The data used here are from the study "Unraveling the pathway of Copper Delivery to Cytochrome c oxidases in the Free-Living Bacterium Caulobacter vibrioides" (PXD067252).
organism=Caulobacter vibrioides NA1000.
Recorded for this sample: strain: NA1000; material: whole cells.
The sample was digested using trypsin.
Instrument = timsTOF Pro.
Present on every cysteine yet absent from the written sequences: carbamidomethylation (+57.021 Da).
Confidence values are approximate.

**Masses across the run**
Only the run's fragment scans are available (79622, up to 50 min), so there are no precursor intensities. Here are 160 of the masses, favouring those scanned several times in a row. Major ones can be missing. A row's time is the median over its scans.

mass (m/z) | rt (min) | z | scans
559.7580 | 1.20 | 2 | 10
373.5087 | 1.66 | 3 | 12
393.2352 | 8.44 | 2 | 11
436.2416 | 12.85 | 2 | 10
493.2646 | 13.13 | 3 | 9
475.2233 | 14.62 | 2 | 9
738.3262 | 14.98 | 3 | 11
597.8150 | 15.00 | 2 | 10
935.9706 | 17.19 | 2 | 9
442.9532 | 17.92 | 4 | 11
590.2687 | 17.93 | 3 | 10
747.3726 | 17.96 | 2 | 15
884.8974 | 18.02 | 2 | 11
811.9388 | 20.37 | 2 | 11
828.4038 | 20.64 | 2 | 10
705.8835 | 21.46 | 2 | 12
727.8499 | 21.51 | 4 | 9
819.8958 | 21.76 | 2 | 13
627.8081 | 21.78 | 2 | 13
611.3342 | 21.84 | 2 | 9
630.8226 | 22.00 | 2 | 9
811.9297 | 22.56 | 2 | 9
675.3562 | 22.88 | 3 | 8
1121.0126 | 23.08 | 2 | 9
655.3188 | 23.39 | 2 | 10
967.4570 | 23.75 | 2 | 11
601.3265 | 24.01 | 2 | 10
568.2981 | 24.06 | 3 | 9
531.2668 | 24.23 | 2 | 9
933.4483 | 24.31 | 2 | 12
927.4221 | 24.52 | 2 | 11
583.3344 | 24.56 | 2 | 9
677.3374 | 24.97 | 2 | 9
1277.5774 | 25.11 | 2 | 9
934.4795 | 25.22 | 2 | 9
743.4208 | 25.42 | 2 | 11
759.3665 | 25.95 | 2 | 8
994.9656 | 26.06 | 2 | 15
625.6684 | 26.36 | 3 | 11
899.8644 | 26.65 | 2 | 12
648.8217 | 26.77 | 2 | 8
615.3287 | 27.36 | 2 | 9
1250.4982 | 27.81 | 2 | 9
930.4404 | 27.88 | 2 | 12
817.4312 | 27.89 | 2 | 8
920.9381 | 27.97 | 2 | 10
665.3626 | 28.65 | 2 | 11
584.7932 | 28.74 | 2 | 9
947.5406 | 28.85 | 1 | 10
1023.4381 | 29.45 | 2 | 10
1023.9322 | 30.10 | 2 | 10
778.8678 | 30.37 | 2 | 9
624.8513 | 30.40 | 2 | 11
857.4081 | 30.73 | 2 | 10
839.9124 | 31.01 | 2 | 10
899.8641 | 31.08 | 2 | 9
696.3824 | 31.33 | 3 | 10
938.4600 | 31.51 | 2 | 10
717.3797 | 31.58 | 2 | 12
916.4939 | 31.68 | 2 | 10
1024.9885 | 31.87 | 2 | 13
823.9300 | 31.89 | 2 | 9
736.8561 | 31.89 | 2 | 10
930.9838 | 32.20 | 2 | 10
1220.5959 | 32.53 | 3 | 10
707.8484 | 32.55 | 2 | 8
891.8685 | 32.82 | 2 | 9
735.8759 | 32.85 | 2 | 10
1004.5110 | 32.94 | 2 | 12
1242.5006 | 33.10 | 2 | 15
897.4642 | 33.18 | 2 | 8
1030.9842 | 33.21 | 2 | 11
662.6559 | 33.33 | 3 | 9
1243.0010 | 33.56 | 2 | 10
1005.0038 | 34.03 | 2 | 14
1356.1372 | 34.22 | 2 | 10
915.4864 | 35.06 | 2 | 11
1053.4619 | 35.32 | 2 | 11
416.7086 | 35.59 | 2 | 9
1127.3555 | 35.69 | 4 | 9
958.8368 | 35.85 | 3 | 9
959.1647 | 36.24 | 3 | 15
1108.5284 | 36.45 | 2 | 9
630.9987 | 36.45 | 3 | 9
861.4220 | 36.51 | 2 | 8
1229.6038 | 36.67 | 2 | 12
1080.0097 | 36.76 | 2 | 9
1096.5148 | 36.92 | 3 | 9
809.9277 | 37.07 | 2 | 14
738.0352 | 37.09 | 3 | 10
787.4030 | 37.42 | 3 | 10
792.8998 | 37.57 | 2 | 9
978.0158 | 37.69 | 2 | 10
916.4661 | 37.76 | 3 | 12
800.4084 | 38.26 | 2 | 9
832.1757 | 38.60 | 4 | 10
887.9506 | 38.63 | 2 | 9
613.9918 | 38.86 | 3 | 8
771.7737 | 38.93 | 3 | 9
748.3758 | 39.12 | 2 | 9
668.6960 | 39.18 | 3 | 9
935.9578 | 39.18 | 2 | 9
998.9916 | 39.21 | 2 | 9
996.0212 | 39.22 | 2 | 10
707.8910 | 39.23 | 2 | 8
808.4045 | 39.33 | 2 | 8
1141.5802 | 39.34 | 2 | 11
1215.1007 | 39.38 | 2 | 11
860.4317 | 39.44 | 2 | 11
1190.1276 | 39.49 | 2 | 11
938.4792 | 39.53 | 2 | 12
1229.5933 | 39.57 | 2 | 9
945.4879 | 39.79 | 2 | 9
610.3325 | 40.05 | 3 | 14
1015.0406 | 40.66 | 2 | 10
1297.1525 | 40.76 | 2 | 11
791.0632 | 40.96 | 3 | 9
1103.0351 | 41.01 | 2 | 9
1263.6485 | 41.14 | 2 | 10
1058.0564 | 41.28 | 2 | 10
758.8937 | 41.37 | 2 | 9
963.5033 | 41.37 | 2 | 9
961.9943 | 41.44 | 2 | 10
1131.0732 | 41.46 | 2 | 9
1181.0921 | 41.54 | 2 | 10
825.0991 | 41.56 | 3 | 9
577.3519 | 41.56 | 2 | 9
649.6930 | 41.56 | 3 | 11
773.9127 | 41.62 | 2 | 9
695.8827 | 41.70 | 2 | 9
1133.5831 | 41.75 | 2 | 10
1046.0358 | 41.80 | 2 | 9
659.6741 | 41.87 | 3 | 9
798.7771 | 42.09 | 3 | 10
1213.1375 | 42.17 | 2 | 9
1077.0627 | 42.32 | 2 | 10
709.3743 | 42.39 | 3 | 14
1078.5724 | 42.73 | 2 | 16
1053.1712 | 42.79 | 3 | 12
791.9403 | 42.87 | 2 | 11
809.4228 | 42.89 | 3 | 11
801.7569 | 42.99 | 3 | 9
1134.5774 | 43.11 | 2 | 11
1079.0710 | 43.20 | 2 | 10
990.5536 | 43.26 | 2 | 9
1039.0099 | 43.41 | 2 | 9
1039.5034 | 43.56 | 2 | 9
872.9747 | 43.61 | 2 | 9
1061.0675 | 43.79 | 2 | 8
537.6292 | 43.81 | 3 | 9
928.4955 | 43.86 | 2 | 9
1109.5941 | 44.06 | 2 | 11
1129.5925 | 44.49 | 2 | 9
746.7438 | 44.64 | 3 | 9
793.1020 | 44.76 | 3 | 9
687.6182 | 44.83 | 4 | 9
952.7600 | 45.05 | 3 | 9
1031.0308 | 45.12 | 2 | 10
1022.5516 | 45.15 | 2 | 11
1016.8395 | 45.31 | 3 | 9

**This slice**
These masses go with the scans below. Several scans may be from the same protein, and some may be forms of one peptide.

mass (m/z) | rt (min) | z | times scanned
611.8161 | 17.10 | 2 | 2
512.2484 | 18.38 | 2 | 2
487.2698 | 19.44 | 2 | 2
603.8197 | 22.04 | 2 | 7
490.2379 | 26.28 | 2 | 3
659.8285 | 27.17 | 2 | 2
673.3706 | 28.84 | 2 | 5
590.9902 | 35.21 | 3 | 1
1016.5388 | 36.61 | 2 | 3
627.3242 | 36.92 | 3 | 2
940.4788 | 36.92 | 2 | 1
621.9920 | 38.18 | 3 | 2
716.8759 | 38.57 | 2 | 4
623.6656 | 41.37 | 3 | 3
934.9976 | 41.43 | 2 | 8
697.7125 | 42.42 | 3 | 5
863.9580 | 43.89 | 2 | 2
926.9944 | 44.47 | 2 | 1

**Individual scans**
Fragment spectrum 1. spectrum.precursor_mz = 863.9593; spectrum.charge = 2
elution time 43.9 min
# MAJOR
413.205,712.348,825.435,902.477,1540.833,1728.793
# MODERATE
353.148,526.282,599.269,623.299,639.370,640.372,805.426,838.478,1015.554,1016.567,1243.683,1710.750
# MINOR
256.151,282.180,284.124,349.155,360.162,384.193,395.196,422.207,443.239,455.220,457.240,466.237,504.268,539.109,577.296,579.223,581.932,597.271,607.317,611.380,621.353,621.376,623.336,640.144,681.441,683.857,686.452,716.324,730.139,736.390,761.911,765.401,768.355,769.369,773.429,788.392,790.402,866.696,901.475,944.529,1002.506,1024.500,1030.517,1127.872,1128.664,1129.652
Annotated peaks: y4 = 422.207, y8 = 805.426, y9 +P = 902.477, y10 +L = 1015.554, y11 +I = 1128.664, y12 +D = 1243.683, y15 +PSL = 1540.833, b3 +DAP = 284.124, b6 +SLD = 599.269, b7 +I = 712.348, b8 +L = 825.435, y8-NH3 = 788.392, y9-CH4SO = 838.478, y15-H2O(2+) = 761.911, b4-H2O = 353.148, b5-H2O = 466.237, internal-LPA = 282.180, internal-PSLD = 413.205, internal-PSLDIL = 639.370
Candidate peptides:
1. DAPSLDILPALQAM[+15.9949]GAK | near certain, 99%

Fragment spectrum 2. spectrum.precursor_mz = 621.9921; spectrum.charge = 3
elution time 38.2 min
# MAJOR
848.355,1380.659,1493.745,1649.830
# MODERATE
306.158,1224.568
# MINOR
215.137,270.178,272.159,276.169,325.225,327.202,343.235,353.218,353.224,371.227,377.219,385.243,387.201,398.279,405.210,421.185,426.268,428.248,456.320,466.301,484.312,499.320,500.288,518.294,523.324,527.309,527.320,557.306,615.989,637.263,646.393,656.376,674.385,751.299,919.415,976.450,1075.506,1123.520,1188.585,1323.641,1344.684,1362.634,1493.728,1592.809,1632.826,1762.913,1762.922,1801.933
Annotated peaks: y2 +MR = 306.158, y3 +D = 421.185, y5 +TD = 637.263, y6 +N = 751.299, y7 +P = 848.355, y8 +K = 976.450, y9 +F = 1123.520, y10 +T = 1224.568, y11 +V = 1323.641, y12 +G = 1380.659, y13 +L = 1493.745, y14 +V = 1592.809, y15 +G = 1649.830, y16 +I = 1762.913, b2 +TI = 215.137, b3 +G = 272.159, b4 +V = 371.227, b5 +L = 484.312, y12-H2O = 1362.634, b4-H2O = 353.218, b5-H2O = 466.301, b6-H2O = 523.324, b13-NH3(2+) = 656.376, a4 = 343.235, a5 = 456.320, parent-H2O(3+) = 615.989, internal-FK = 276.169, internal-GVLG = 327.202, internal-TFK = 377.219, internal-GVTF = 405.210
Candidate peptides:
1. TIGVLGVTFKPNTDDMR | near certain, 99%

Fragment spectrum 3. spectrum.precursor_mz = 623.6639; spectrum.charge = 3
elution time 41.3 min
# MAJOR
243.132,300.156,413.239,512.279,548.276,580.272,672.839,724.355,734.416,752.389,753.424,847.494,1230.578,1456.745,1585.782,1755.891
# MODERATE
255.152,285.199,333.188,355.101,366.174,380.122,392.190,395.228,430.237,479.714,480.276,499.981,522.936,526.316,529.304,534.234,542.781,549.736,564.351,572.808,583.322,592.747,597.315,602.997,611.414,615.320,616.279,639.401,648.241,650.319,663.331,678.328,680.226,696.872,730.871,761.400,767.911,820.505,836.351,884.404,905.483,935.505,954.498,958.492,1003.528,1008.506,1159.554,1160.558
Annotated peaks: y4 = 512.279, y5 +A = 583.322, y7 +GL = 753.424, y11 = 1159.554, y11(2+) = 580.272, y12 +A = 1230.578, y14 +LL = 1456.745, y15 +E = 1585.782, y17 +GL = 1755.891, b4 = 413.239, b5 +L = 526.316, b6 +L = 639.401, y10-CH4SO = 1008.506, y11-CH4SO(2+) = 548.276, y13-H2O(2+) = 663.331, b4-H2O = 395.228, a6 = 611.414, internal-GLE = 300.156, internal-HDL = 366.174, y11 isotope = 1160.558
Candidate peptides:
1. IGLELLASDGM[+15.9949]GLAHDLK | near certain, 99%

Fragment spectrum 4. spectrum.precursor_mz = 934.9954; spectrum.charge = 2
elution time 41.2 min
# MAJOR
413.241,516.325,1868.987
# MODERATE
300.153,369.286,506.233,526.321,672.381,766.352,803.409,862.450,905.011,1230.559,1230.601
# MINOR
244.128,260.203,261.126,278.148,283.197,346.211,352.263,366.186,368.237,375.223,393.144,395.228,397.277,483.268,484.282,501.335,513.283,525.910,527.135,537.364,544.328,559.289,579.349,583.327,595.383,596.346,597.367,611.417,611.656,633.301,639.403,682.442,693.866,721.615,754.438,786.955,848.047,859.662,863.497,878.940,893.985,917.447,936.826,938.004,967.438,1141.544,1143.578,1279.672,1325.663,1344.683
The same neutral mass as scan 3, at another charge and at about the same time. Shared peaks include scan 3's b4, b5, b6, y5 and y12.
Annotated peaks: y3 +DLK = 375.223, y5 +AH = 583.327, y12 = 1230.559, b4 = 413.241, b5 +L = 526.321, b6 +L = 639.403, y11-H2O = 1141.544, y13-H2O = 1325.663, b4-H2O = 395.228
Candidate peptides:
1. IGLELLASDGM[+15.9949]GLAHDLK | very likely, 90%

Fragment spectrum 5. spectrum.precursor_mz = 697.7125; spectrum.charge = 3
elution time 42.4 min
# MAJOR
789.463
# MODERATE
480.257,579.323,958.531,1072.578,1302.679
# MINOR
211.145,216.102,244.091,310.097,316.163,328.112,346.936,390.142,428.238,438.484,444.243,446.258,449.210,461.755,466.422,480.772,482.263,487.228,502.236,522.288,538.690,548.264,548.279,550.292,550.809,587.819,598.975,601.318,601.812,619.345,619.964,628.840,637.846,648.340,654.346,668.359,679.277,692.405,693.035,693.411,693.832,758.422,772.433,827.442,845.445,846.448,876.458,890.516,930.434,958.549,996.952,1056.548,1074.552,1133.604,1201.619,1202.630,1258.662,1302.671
Annotated peaks: y4 = 480.257, y5 +V = 579.323, y6 +I = 692.405, y7 +P = 789.463, y8 +T = 890.516, y10 +NE = 1133.604, y14(2+) = 772.433, b4 = 548.279, b6 +PL = 758.422, b7 +S = 845.445, b8 +L = 958.531, b9 +N = 1072.578, b10 +E = 1201.619, b10(2+) = 601.318, b11 +T = 1302.671, y3-NH3 = 316.163, b7-H2O = 827.442, internal-PL = 211.145, internal-NE = 244.091, internal-PLSLNE = 654.346
Candidate peptides:
1. DLYRPLSLNETPIVFTGR | near certain, 99%

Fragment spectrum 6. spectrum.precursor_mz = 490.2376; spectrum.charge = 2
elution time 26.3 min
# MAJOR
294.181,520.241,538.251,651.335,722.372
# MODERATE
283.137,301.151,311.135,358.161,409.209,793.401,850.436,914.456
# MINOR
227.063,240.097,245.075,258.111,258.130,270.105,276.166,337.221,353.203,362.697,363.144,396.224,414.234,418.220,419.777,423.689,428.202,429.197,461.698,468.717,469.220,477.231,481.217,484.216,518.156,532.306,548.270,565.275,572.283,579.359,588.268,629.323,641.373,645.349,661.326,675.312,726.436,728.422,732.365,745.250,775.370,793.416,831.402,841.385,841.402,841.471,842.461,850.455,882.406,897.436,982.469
Annotated peaks: y2 +FK = 294.181, y3 +D = 409.209, y4 +E = 538.251, y5 +I = 651.335, y6 +A = 722.372, y7 +A = 793.416, y8 +G = 850.436, b3 +EGA = 258.111, y4-H2O = 520.241, b3-H2O = 240.097, b4-H2O = 311.135, internal-IED = 358.161, internal-AIED = 429.197
Candidate peptides:
1. EGAAIEDFK | near certain, 99%

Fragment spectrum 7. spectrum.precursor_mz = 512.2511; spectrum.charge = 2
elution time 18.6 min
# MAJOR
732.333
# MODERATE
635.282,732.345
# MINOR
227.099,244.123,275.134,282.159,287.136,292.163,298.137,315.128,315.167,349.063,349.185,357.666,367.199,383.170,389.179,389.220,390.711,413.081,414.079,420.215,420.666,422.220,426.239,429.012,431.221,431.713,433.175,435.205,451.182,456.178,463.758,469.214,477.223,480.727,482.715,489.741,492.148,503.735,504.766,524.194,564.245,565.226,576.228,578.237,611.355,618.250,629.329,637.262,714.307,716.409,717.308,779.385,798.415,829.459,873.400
Annotated peaks: y3 +MER = 435.205, y4 +E = 564.245, y5 +A = 635.282, y6 +P = 732.333, b2 +YK = 292.163, b3 +P = 389.220, y2-NH3 = 287.136, y5-NH3 = 618.250, y6-H2O(2+) = 357.666, b2-NH3 = 275.134, parent-NH3(2+) = 503.735
Candidate peptides:
1. YKPAEMER | very likely, 95%

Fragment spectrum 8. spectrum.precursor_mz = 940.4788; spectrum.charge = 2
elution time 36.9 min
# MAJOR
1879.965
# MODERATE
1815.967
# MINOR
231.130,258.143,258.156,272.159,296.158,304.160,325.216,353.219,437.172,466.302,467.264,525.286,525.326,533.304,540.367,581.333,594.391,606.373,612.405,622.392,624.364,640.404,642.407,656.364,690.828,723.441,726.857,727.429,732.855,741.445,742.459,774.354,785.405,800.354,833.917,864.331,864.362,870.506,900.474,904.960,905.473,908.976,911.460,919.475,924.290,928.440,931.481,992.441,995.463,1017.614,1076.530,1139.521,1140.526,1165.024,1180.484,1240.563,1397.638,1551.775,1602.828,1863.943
Relative to scan 2, the neutral mass is about 15.99 Da heavier. Shared peaks include that scan's b3. Moved by the same mass: scan 2's y7 to 864.362, y8 to 992.441, y9 to 1139.521, y10 to 1240.563.
Annotated peaks: y7 = 864.362, y8 +K = 992.441, y9 +F = 1139.521, y10 +T = 1240.563, b3 +TIG = 272.159, b7 = 640.404, b8 +T = 741.445, y2-CH4SO = 258.156, y7-CH4SO = 800.354, b4-H2O = 353.219, b5-H2O = 466.302, b7-H2O = 622.392, b8-H2O = 723.441, b9-H2O = 870.506, b13-NH3(2+) = 656.364, a7 = 612.405, parent-H2O(2+) = 931.481, parent = 1879.965, y9 isotope = 1140.526
Candidate peptides:
1. TIGVLGVTFKPNTDDM[+15.9949]R | very likely, 90%

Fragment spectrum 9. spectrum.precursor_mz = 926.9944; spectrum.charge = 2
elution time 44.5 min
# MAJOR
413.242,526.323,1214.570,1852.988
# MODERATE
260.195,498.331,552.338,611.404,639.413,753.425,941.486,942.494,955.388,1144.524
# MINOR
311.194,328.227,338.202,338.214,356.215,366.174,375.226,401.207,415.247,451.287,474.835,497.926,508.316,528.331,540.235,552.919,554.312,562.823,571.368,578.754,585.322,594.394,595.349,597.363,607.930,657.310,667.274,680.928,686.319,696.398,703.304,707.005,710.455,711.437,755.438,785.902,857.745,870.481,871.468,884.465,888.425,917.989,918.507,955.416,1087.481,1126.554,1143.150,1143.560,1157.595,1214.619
Relative to scan 3, this peptide measures about 16.00 Da lighter. Recurring here: scan 3's b4, b5, b6 and y7. Moved by the same mass: that scan's y11 to 1143.560, y12 to 1214.570.
Annotated peaks: y2 +LK = 260.195, y3 +D = 375.226, y6 +LAH = 696.398, y7 +G = 753.425, y8 +M = 884.465, y9 +G = 941.486, y11 +SD = 1143.560, y12 +A = 1214.570, b4 = 413.242, b5 +L = 526.323, b6 +L = 639.413, b7 +A = 710.455, b12 = 1157.595, b5-H2O = 508.316, a5 = 498.331, parent-H2O(2+) = 917.989, parent = 1852.988, internal-LEL = 356.215, internal-HDL = 366.174
Candidate peptides:
1. IGLELLASDGMGLAHDLK | near certain, 99%

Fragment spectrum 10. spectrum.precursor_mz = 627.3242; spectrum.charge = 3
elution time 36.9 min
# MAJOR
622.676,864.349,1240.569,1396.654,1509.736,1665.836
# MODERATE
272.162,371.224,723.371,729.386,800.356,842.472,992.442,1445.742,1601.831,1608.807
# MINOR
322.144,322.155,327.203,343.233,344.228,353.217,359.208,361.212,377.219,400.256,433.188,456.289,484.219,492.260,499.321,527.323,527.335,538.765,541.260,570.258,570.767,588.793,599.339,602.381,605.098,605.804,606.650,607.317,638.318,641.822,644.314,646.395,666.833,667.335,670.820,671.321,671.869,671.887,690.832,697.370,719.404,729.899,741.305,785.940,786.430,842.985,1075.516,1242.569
Same neutral mass as scan 8, in a different charge state and at about the same time. Recurring here: that scan's b3, y7, y8 and y10.
Annotated peaks: y2 +M[+15.9949]R = 322.155, y7 = 864.349, y8 +K = 992.442, y9(2+) +F = 570.258, y10 +T = 1240.569, y12 +GV = 1396.654, y13 +L = 1509.736, y14 +V = 1608.807, y15 +G = 1665.836, b3 +TIG = 272.162, b4 +V = 371.224, y7-CH4SO = 800.356, y9-CH4SO = 1075.516, y13-CH4SO = 1445.742, y15-CH4SO = 1601.831, b4-H2O = 353.217, a4 = 343.233, internal-GVLG = 327.203, internal-TFK-H2O = 359.208, internal-TFK = 377.219
Candidate peptides:
1. TIGVLGVTFKPNTDDM[+15.9949]R | near certain, 99%

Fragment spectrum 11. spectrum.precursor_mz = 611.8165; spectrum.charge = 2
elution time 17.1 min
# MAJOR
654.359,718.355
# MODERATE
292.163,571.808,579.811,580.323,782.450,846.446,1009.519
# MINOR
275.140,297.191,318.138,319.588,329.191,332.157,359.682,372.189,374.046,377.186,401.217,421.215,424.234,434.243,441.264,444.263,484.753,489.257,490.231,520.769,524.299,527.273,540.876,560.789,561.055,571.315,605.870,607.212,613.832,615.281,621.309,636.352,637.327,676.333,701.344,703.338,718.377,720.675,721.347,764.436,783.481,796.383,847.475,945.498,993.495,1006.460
Annotated peaks: y3 +M[+15.9949]VR = 421.215, y5 +AE = 621.309, y6 +P = 718.355, y6(2+) = 359.682, y7 +K = 846.446, y8 +Y = 1009.519, b3 +NVY = 377.186, y6-CH4SO = 654.359, y7-CH4SO = 782.450, internal-KPA = 297.191
Candidate peptides:
1. NVYKPAEM[+15.9949]VR | near certain, 99%

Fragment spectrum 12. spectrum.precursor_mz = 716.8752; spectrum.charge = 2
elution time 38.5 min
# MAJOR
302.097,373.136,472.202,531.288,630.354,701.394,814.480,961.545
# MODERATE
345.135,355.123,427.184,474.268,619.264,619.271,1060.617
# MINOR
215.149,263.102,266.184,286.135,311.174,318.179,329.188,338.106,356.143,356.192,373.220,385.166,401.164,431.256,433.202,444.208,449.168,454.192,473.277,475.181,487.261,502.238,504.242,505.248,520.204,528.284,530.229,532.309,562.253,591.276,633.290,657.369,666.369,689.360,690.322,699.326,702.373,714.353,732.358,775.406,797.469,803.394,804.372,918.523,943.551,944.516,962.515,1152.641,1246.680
Annotated peaks: y3 +PTR = 373.220, y4 +T = 474.268, y5 +G = 531.288, y6 +V = 630.354, y7 +A = 701.394, y8 +I = 814.480, y9 +F = 961.545, y10 +V = 1060.617, y12 +DA = 1246.680, b3 +DAD = 302.097, b4 +A = 373.136, b5 +V = 472.202, b6 +F = 619.271, b7 +I = 732.358, b8 +A = 803.394, y3-NH3 = 356.192, y9-NH3 = 944.516, b4-H2O = 355.123, b5-H2O = 454.192, b7-H2O = 714.353, a5 = 444.208, a6 = 591.276, internal-AVF = 318.179
Candidate peptides:
1. DADAVFIAVGTPTR | near certain, 99%

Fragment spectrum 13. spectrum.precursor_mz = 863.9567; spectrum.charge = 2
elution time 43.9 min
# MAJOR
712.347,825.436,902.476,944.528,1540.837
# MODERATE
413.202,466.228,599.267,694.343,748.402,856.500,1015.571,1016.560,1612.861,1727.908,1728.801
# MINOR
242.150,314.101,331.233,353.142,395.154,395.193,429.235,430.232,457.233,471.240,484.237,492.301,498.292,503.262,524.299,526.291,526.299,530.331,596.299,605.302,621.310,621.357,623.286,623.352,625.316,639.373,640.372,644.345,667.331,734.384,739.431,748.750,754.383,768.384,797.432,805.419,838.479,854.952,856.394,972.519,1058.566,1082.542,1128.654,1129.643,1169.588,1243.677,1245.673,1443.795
Same precursor as scan 1 and at about the same time. Shared peaks include that scan's b7, b8, y8, y9, y10, y11, y12 and y15.
Annotated peaks: y6 = 621.310, y7 +L = 734.384, y8 +A = 805.419, y9 +P = 902.476, y10 +L = 1015.571, y11 +I = 1128.654, y12 +D = 1243.677, y14 +SL = 1443.795, y15 +P = 1540.837, b5 = 484.237, b6 +D = 599.267, b7 +I = 712.347, b8 +L = 825.436, y9-CH4SO = 838.479, y16-H2O(2+) = 797.432, b4-H2O = 353.142, b5-H2O = 466.228, b7-H2O = 694.343, parent-H2O(2+) = 854.952, internal-LQ = 242.150, internal-PSLD = 413.202, internal-SLDI = 429.235, internal-PSLDI = 526.291, internal-PSLDIL = 639.373
Candidate peptides:
1. DAPSLDILPALQAM[+15.9949]GAK | near certain, 99%

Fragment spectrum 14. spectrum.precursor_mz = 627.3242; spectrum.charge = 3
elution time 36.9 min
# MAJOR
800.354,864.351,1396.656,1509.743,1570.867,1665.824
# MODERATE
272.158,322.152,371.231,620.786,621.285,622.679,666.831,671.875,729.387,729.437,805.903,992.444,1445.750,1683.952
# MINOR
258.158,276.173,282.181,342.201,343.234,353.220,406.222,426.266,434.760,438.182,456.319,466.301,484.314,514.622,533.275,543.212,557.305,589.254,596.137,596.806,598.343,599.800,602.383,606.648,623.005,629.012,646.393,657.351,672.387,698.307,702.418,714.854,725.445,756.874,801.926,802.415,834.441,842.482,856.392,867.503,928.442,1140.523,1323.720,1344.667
The same precursor as scan 10 and at about the same time. Shared peaks include that scan's b3, b4, y2, y7, y8, y12, y13 and y15.
Annotated peaks: y2 +M[+15.9949]R = 322.152, y7 = 864.351, y8 +K = 992.444, y10(2+) +TF = 620.786, y12 +GV = 1396.656, y13 +L = 1509.743, y15 +GV = 1665.824, b3 +TIG = 272.158, b4 +V = 371.231, b5 +L = 484.314, y2-CH4SO = 258.158, y5-CH4SO = 589.254, y7-CH4SO = 800.354, b4-H2O = 353.220, b5-H2O = 466.301, a4 = 343.234, a5 = 456.319, internal-FK = 276.173, y10(2+) isotope = 621.285
Candidate peptides:
1. TIGVLGVTFKPNTDDM[+15.9949]R | near certain, 99%

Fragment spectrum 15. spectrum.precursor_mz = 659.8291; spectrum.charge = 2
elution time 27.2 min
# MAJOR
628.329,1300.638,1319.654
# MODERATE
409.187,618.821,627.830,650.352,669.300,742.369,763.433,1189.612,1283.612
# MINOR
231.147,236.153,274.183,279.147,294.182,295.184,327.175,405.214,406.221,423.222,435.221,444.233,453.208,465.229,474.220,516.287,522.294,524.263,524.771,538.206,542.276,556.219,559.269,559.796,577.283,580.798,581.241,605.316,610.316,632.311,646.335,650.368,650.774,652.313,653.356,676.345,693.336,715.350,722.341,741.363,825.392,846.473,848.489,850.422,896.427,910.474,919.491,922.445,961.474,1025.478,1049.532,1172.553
Annotated peaks: y2 +FK = 294.182, y3 +E = 423.222, y4 +V = 522.294, y6 +AG = 650.352, y7 +L = 763.433, y8 +M[+15.9949] = 910.474, y9(2+) +H = 524.263, y10(2+) +A = 559.796, y11 +A = 1189.612, b4 = 409.187, b5 +M[+15.9949] = 556.219, b6 +L = 669.300, b9 +AGV = 896.427, b10 +E = 1025.478, b11 +F = 1172.553, y3-H2O = 405.214, y8-CH4SO = 846.473, b5-H2O = 538.206, b7-CH4SO = 676.345, b7-H2O = 722.341, b10-CH4SO = 961.474, parent-CH4SO(2+) = 627.830, parent-CH4SO(2+) isotope = 628.329
Candidate peptides:
1. EAAHM[+15.9949]LAGVEFK | near certain, 99%

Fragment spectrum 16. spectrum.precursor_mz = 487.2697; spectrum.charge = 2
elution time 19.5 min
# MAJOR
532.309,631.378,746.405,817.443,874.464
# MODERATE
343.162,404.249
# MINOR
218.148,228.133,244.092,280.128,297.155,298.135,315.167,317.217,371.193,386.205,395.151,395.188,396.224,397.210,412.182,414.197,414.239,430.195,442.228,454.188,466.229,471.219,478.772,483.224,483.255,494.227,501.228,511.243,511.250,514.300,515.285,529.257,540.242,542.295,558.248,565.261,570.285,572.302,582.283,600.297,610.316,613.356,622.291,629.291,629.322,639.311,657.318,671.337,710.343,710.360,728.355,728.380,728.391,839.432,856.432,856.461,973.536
Annotated peaks: y2 +AK = 218.148, y3 +V = 317.217, y4 +S = 404.249, y5 +Q = 532.309, y6 +V = 631.378, y7 +D = 746.405, y8 +A = 817.443, y9 +G = 874.464, b3 +VGA = 228.133, b4 +D = 343.162, b5 +V = 442.228, b6 +Q = 570.285, b7 +S = 657.318, y5-H2O = 514.300, y5-NH3 = 515.285, y6-H2O = 613.356, y7-H2O = 728.391, y9-H2O = 856.461, b7-H2O = 639.311, a4 = 315.167, a6 = 542.295, a7 = 629.322, internal-GAD = 244.092, internal-QSVA = 386.205, internal-ADVQ = 414.197, internal-DVQS = 430.195
Candidate peptides:
1. VGADVQSVAK | near certain, 99%

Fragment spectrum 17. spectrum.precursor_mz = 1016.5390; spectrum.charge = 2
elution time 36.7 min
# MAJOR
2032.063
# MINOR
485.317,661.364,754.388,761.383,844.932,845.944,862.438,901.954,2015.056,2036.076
Annotated peaks: y5 = 661.364, y7 +SN = 862.438, y15(2+) = 844.932, y16(2+) +N = 901.954, b7 = 754.388, parent = 2032.063
Candidate peptides:
1. KTNPNAQFAVVSNPEFLR | very likely, 90%

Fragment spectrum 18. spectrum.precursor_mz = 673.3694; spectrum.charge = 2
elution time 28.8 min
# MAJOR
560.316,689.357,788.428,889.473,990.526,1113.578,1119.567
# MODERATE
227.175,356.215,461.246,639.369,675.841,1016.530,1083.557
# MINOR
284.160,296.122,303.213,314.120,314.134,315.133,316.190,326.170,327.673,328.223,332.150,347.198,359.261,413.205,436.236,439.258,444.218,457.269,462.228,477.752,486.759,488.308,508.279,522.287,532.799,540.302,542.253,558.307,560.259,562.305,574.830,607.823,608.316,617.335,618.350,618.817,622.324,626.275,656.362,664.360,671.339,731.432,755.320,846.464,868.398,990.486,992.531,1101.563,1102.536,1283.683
Annotated peaks: y3 +TAR = 347.198, y4 +N = 461.246, y5 +V = 560.316, y6 +E = 689.357, y7 +V = 788.428, y8 +T = 889.473, y9 +T = 990.526, y10 +E = 1119.567, b2 +LI = 227.175, b3 +E = 356.215, b4 +T = 457.269, b5 +T = 558.307, y4-NH3 = 444.218, y6-H2O = 671.339, y8-H2O(2+) = 436.236, y9-H2O(2+) = 486.759, y10-H2O = 1101.563, y10-NH3 = 1102.536, y11-H2O(2+) = 607.823, y11-NH3(2+) = 608.316, b4-H2O = 439.258, b5-H2O = 540.302, b6-H2O = 639.369, b10-NH3 = 1083.557, a3 = 328.223, parent-H2O(2+) = 664.360
Candidate peptides:
1. LIETTVEVNTAR | near certain, 99%

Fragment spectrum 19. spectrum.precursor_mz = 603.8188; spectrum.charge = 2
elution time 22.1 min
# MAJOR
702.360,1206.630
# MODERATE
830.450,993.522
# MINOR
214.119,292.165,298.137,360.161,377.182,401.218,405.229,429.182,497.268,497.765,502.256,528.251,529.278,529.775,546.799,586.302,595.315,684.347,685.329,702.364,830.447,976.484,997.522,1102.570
Against scan 11, the neutral mass is about 16.00 Da lighter. Recurring here: that scan's b3. Moved by the same mass: that scan's y3 to 405.229, y6 to 702.360, y7 to 830.450, y8 to 993.522.
Annotated peaks: y3 +MVR = 405.229, y6 +PAE = 702.360, y7 +K = 830.450, y8 +Y = 993.522, y8(2+) = 497.268, y9(2+) +V = 546.799, b2 +NV = 214.119, b3 +Y = 377.182, y6-H2O = 684.347, y6-NH3 = 685.329, y8-NH3 = 976.484, b3-NH3 = 360.161, parent = 1206.630, internal-YK = 292.165, internal-PAEM = 429.182, internal-PAEMV = 528.251
Candidate peptides:
1. NVYKPAEMVR | near certain, 99%

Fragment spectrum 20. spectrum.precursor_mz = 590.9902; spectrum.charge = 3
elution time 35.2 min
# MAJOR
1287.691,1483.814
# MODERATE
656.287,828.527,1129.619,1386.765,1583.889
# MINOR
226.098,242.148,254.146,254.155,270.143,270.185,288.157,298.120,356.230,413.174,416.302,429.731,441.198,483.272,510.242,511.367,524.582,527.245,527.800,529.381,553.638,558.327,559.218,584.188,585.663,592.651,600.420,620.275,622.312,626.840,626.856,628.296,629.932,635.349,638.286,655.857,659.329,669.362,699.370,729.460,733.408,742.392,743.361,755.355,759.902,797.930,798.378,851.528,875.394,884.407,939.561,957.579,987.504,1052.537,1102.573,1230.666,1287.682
Annotated peaks: y3 +IRK = 416.302, y4 +I = 529.381, y5 +A = 600.420, y6 +E = 729.460, y7 +V = 828.527, y8 +E = 957.579, y10 +GD = 1129.619, y11 +T = 1230.666, y12 +G = 1287.691, y13 +V = 1386.765, y14 +P = 1483.814, b3 +STV = 288.157, b8 = 699.370, y6-H2O(2+) = 356.230, y8-H2O = 939.561, y9-H2O(2+) = 527.800, y12-H2O(2+) = 635.349, y14-H2O(2+) = 733.408, b3-H2O = 270.143, internal-PVGTGD = 527.245
Candidate peptides:
1. STVPVGTGDEVEAIIRK | near certain, 99%

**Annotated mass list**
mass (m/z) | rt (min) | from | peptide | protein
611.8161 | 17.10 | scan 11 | NVYKPAEM[+15.9949]VR | a variant or close relative of UDP-glucose 6-dehydrogenase (A0A0H3C951)
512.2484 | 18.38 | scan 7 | YKPAEMER | UDP-glucose 6-dehydrogenase (A0A0H3C951)
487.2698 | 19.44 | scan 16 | VGADVQSVAK | UDP-glucose 6-dehydrogenase (A0A0H3C951)
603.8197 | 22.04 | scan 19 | NVYKPAEMVR | a variant or close relative of UDP-glucose 6-dehydrogenase (A0A0H3C951)
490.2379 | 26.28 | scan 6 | EGAAIEDFK | UDP-glucose 6-dehydrogenase (A0A0H3C951)
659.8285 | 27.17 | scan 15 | EAAHM[+15.9949]LAGVEFK | UDP-glucose 6-dehydrogenase (A0A0H3C951)
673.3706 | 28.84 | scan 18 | LIETTVEVNTAR | UDP-glucose 6-dehydrogenase (A0A0H3C951)
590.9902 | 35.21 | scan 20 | STVPVGTGDEVEAIIRK | UDP-glucose 6-dehydrogenase (A0A0H3C951)
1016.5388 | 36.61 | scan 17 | KTNPNAQFAVVSNPEFLR | UDP-glucose 6-dehydrogenase (A0A0H3C951)
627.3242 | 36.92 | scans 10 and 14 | TIGVLGVTFKPNTDDM[+15.9949]R | UDP-glucose 6-dehydrogenase (A0A0H3C951)
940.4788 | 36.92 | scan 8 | TIGVLGVTFKPNTDDM[+15.9949]R | UDP-glucose 6-dehydrogenase (A0A0H3C951)
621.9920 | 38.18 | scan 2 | TIGVLGVTFKPNTDDMR | UDP-glucose 6-dehydrogenase (A0A0H3C951)
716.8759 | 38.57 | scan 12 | DADAVFIAVGTPTR | UDP-glucose 6-dehydrogenase (A0A0H3C951)
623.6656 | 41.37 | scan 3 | IGLELLASDGM[+15.9949]GLAHDLK | pyrF
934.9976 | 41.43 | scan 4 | IGLELLASDGM[+15.9949]GLAHDLK | pyrF
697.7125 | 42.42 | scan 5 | DLYRPLSLNETPIVFTGR | UDP-glucose 6-dehydrogenase (A0A0H3C951)
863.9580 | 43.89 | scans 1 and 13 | DAPSLDILPALQAM[+15.9949]GAK | UDP-glucose 6-dehydrogenase (A0A0H3C951)
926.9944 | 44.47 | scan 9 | IGLELLASDGMGLAHDLK | pyrF

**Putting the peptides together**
- Scans 1, 2, 5, 6, 7, 8, 10, 11, 12, 13, 14, 15, 16, 17, 18, 19 and 20: 12 peptides of UDP-glucose 6-dehydrogenase (CCNA_02464, A0A0H3C951) or of its close relatives.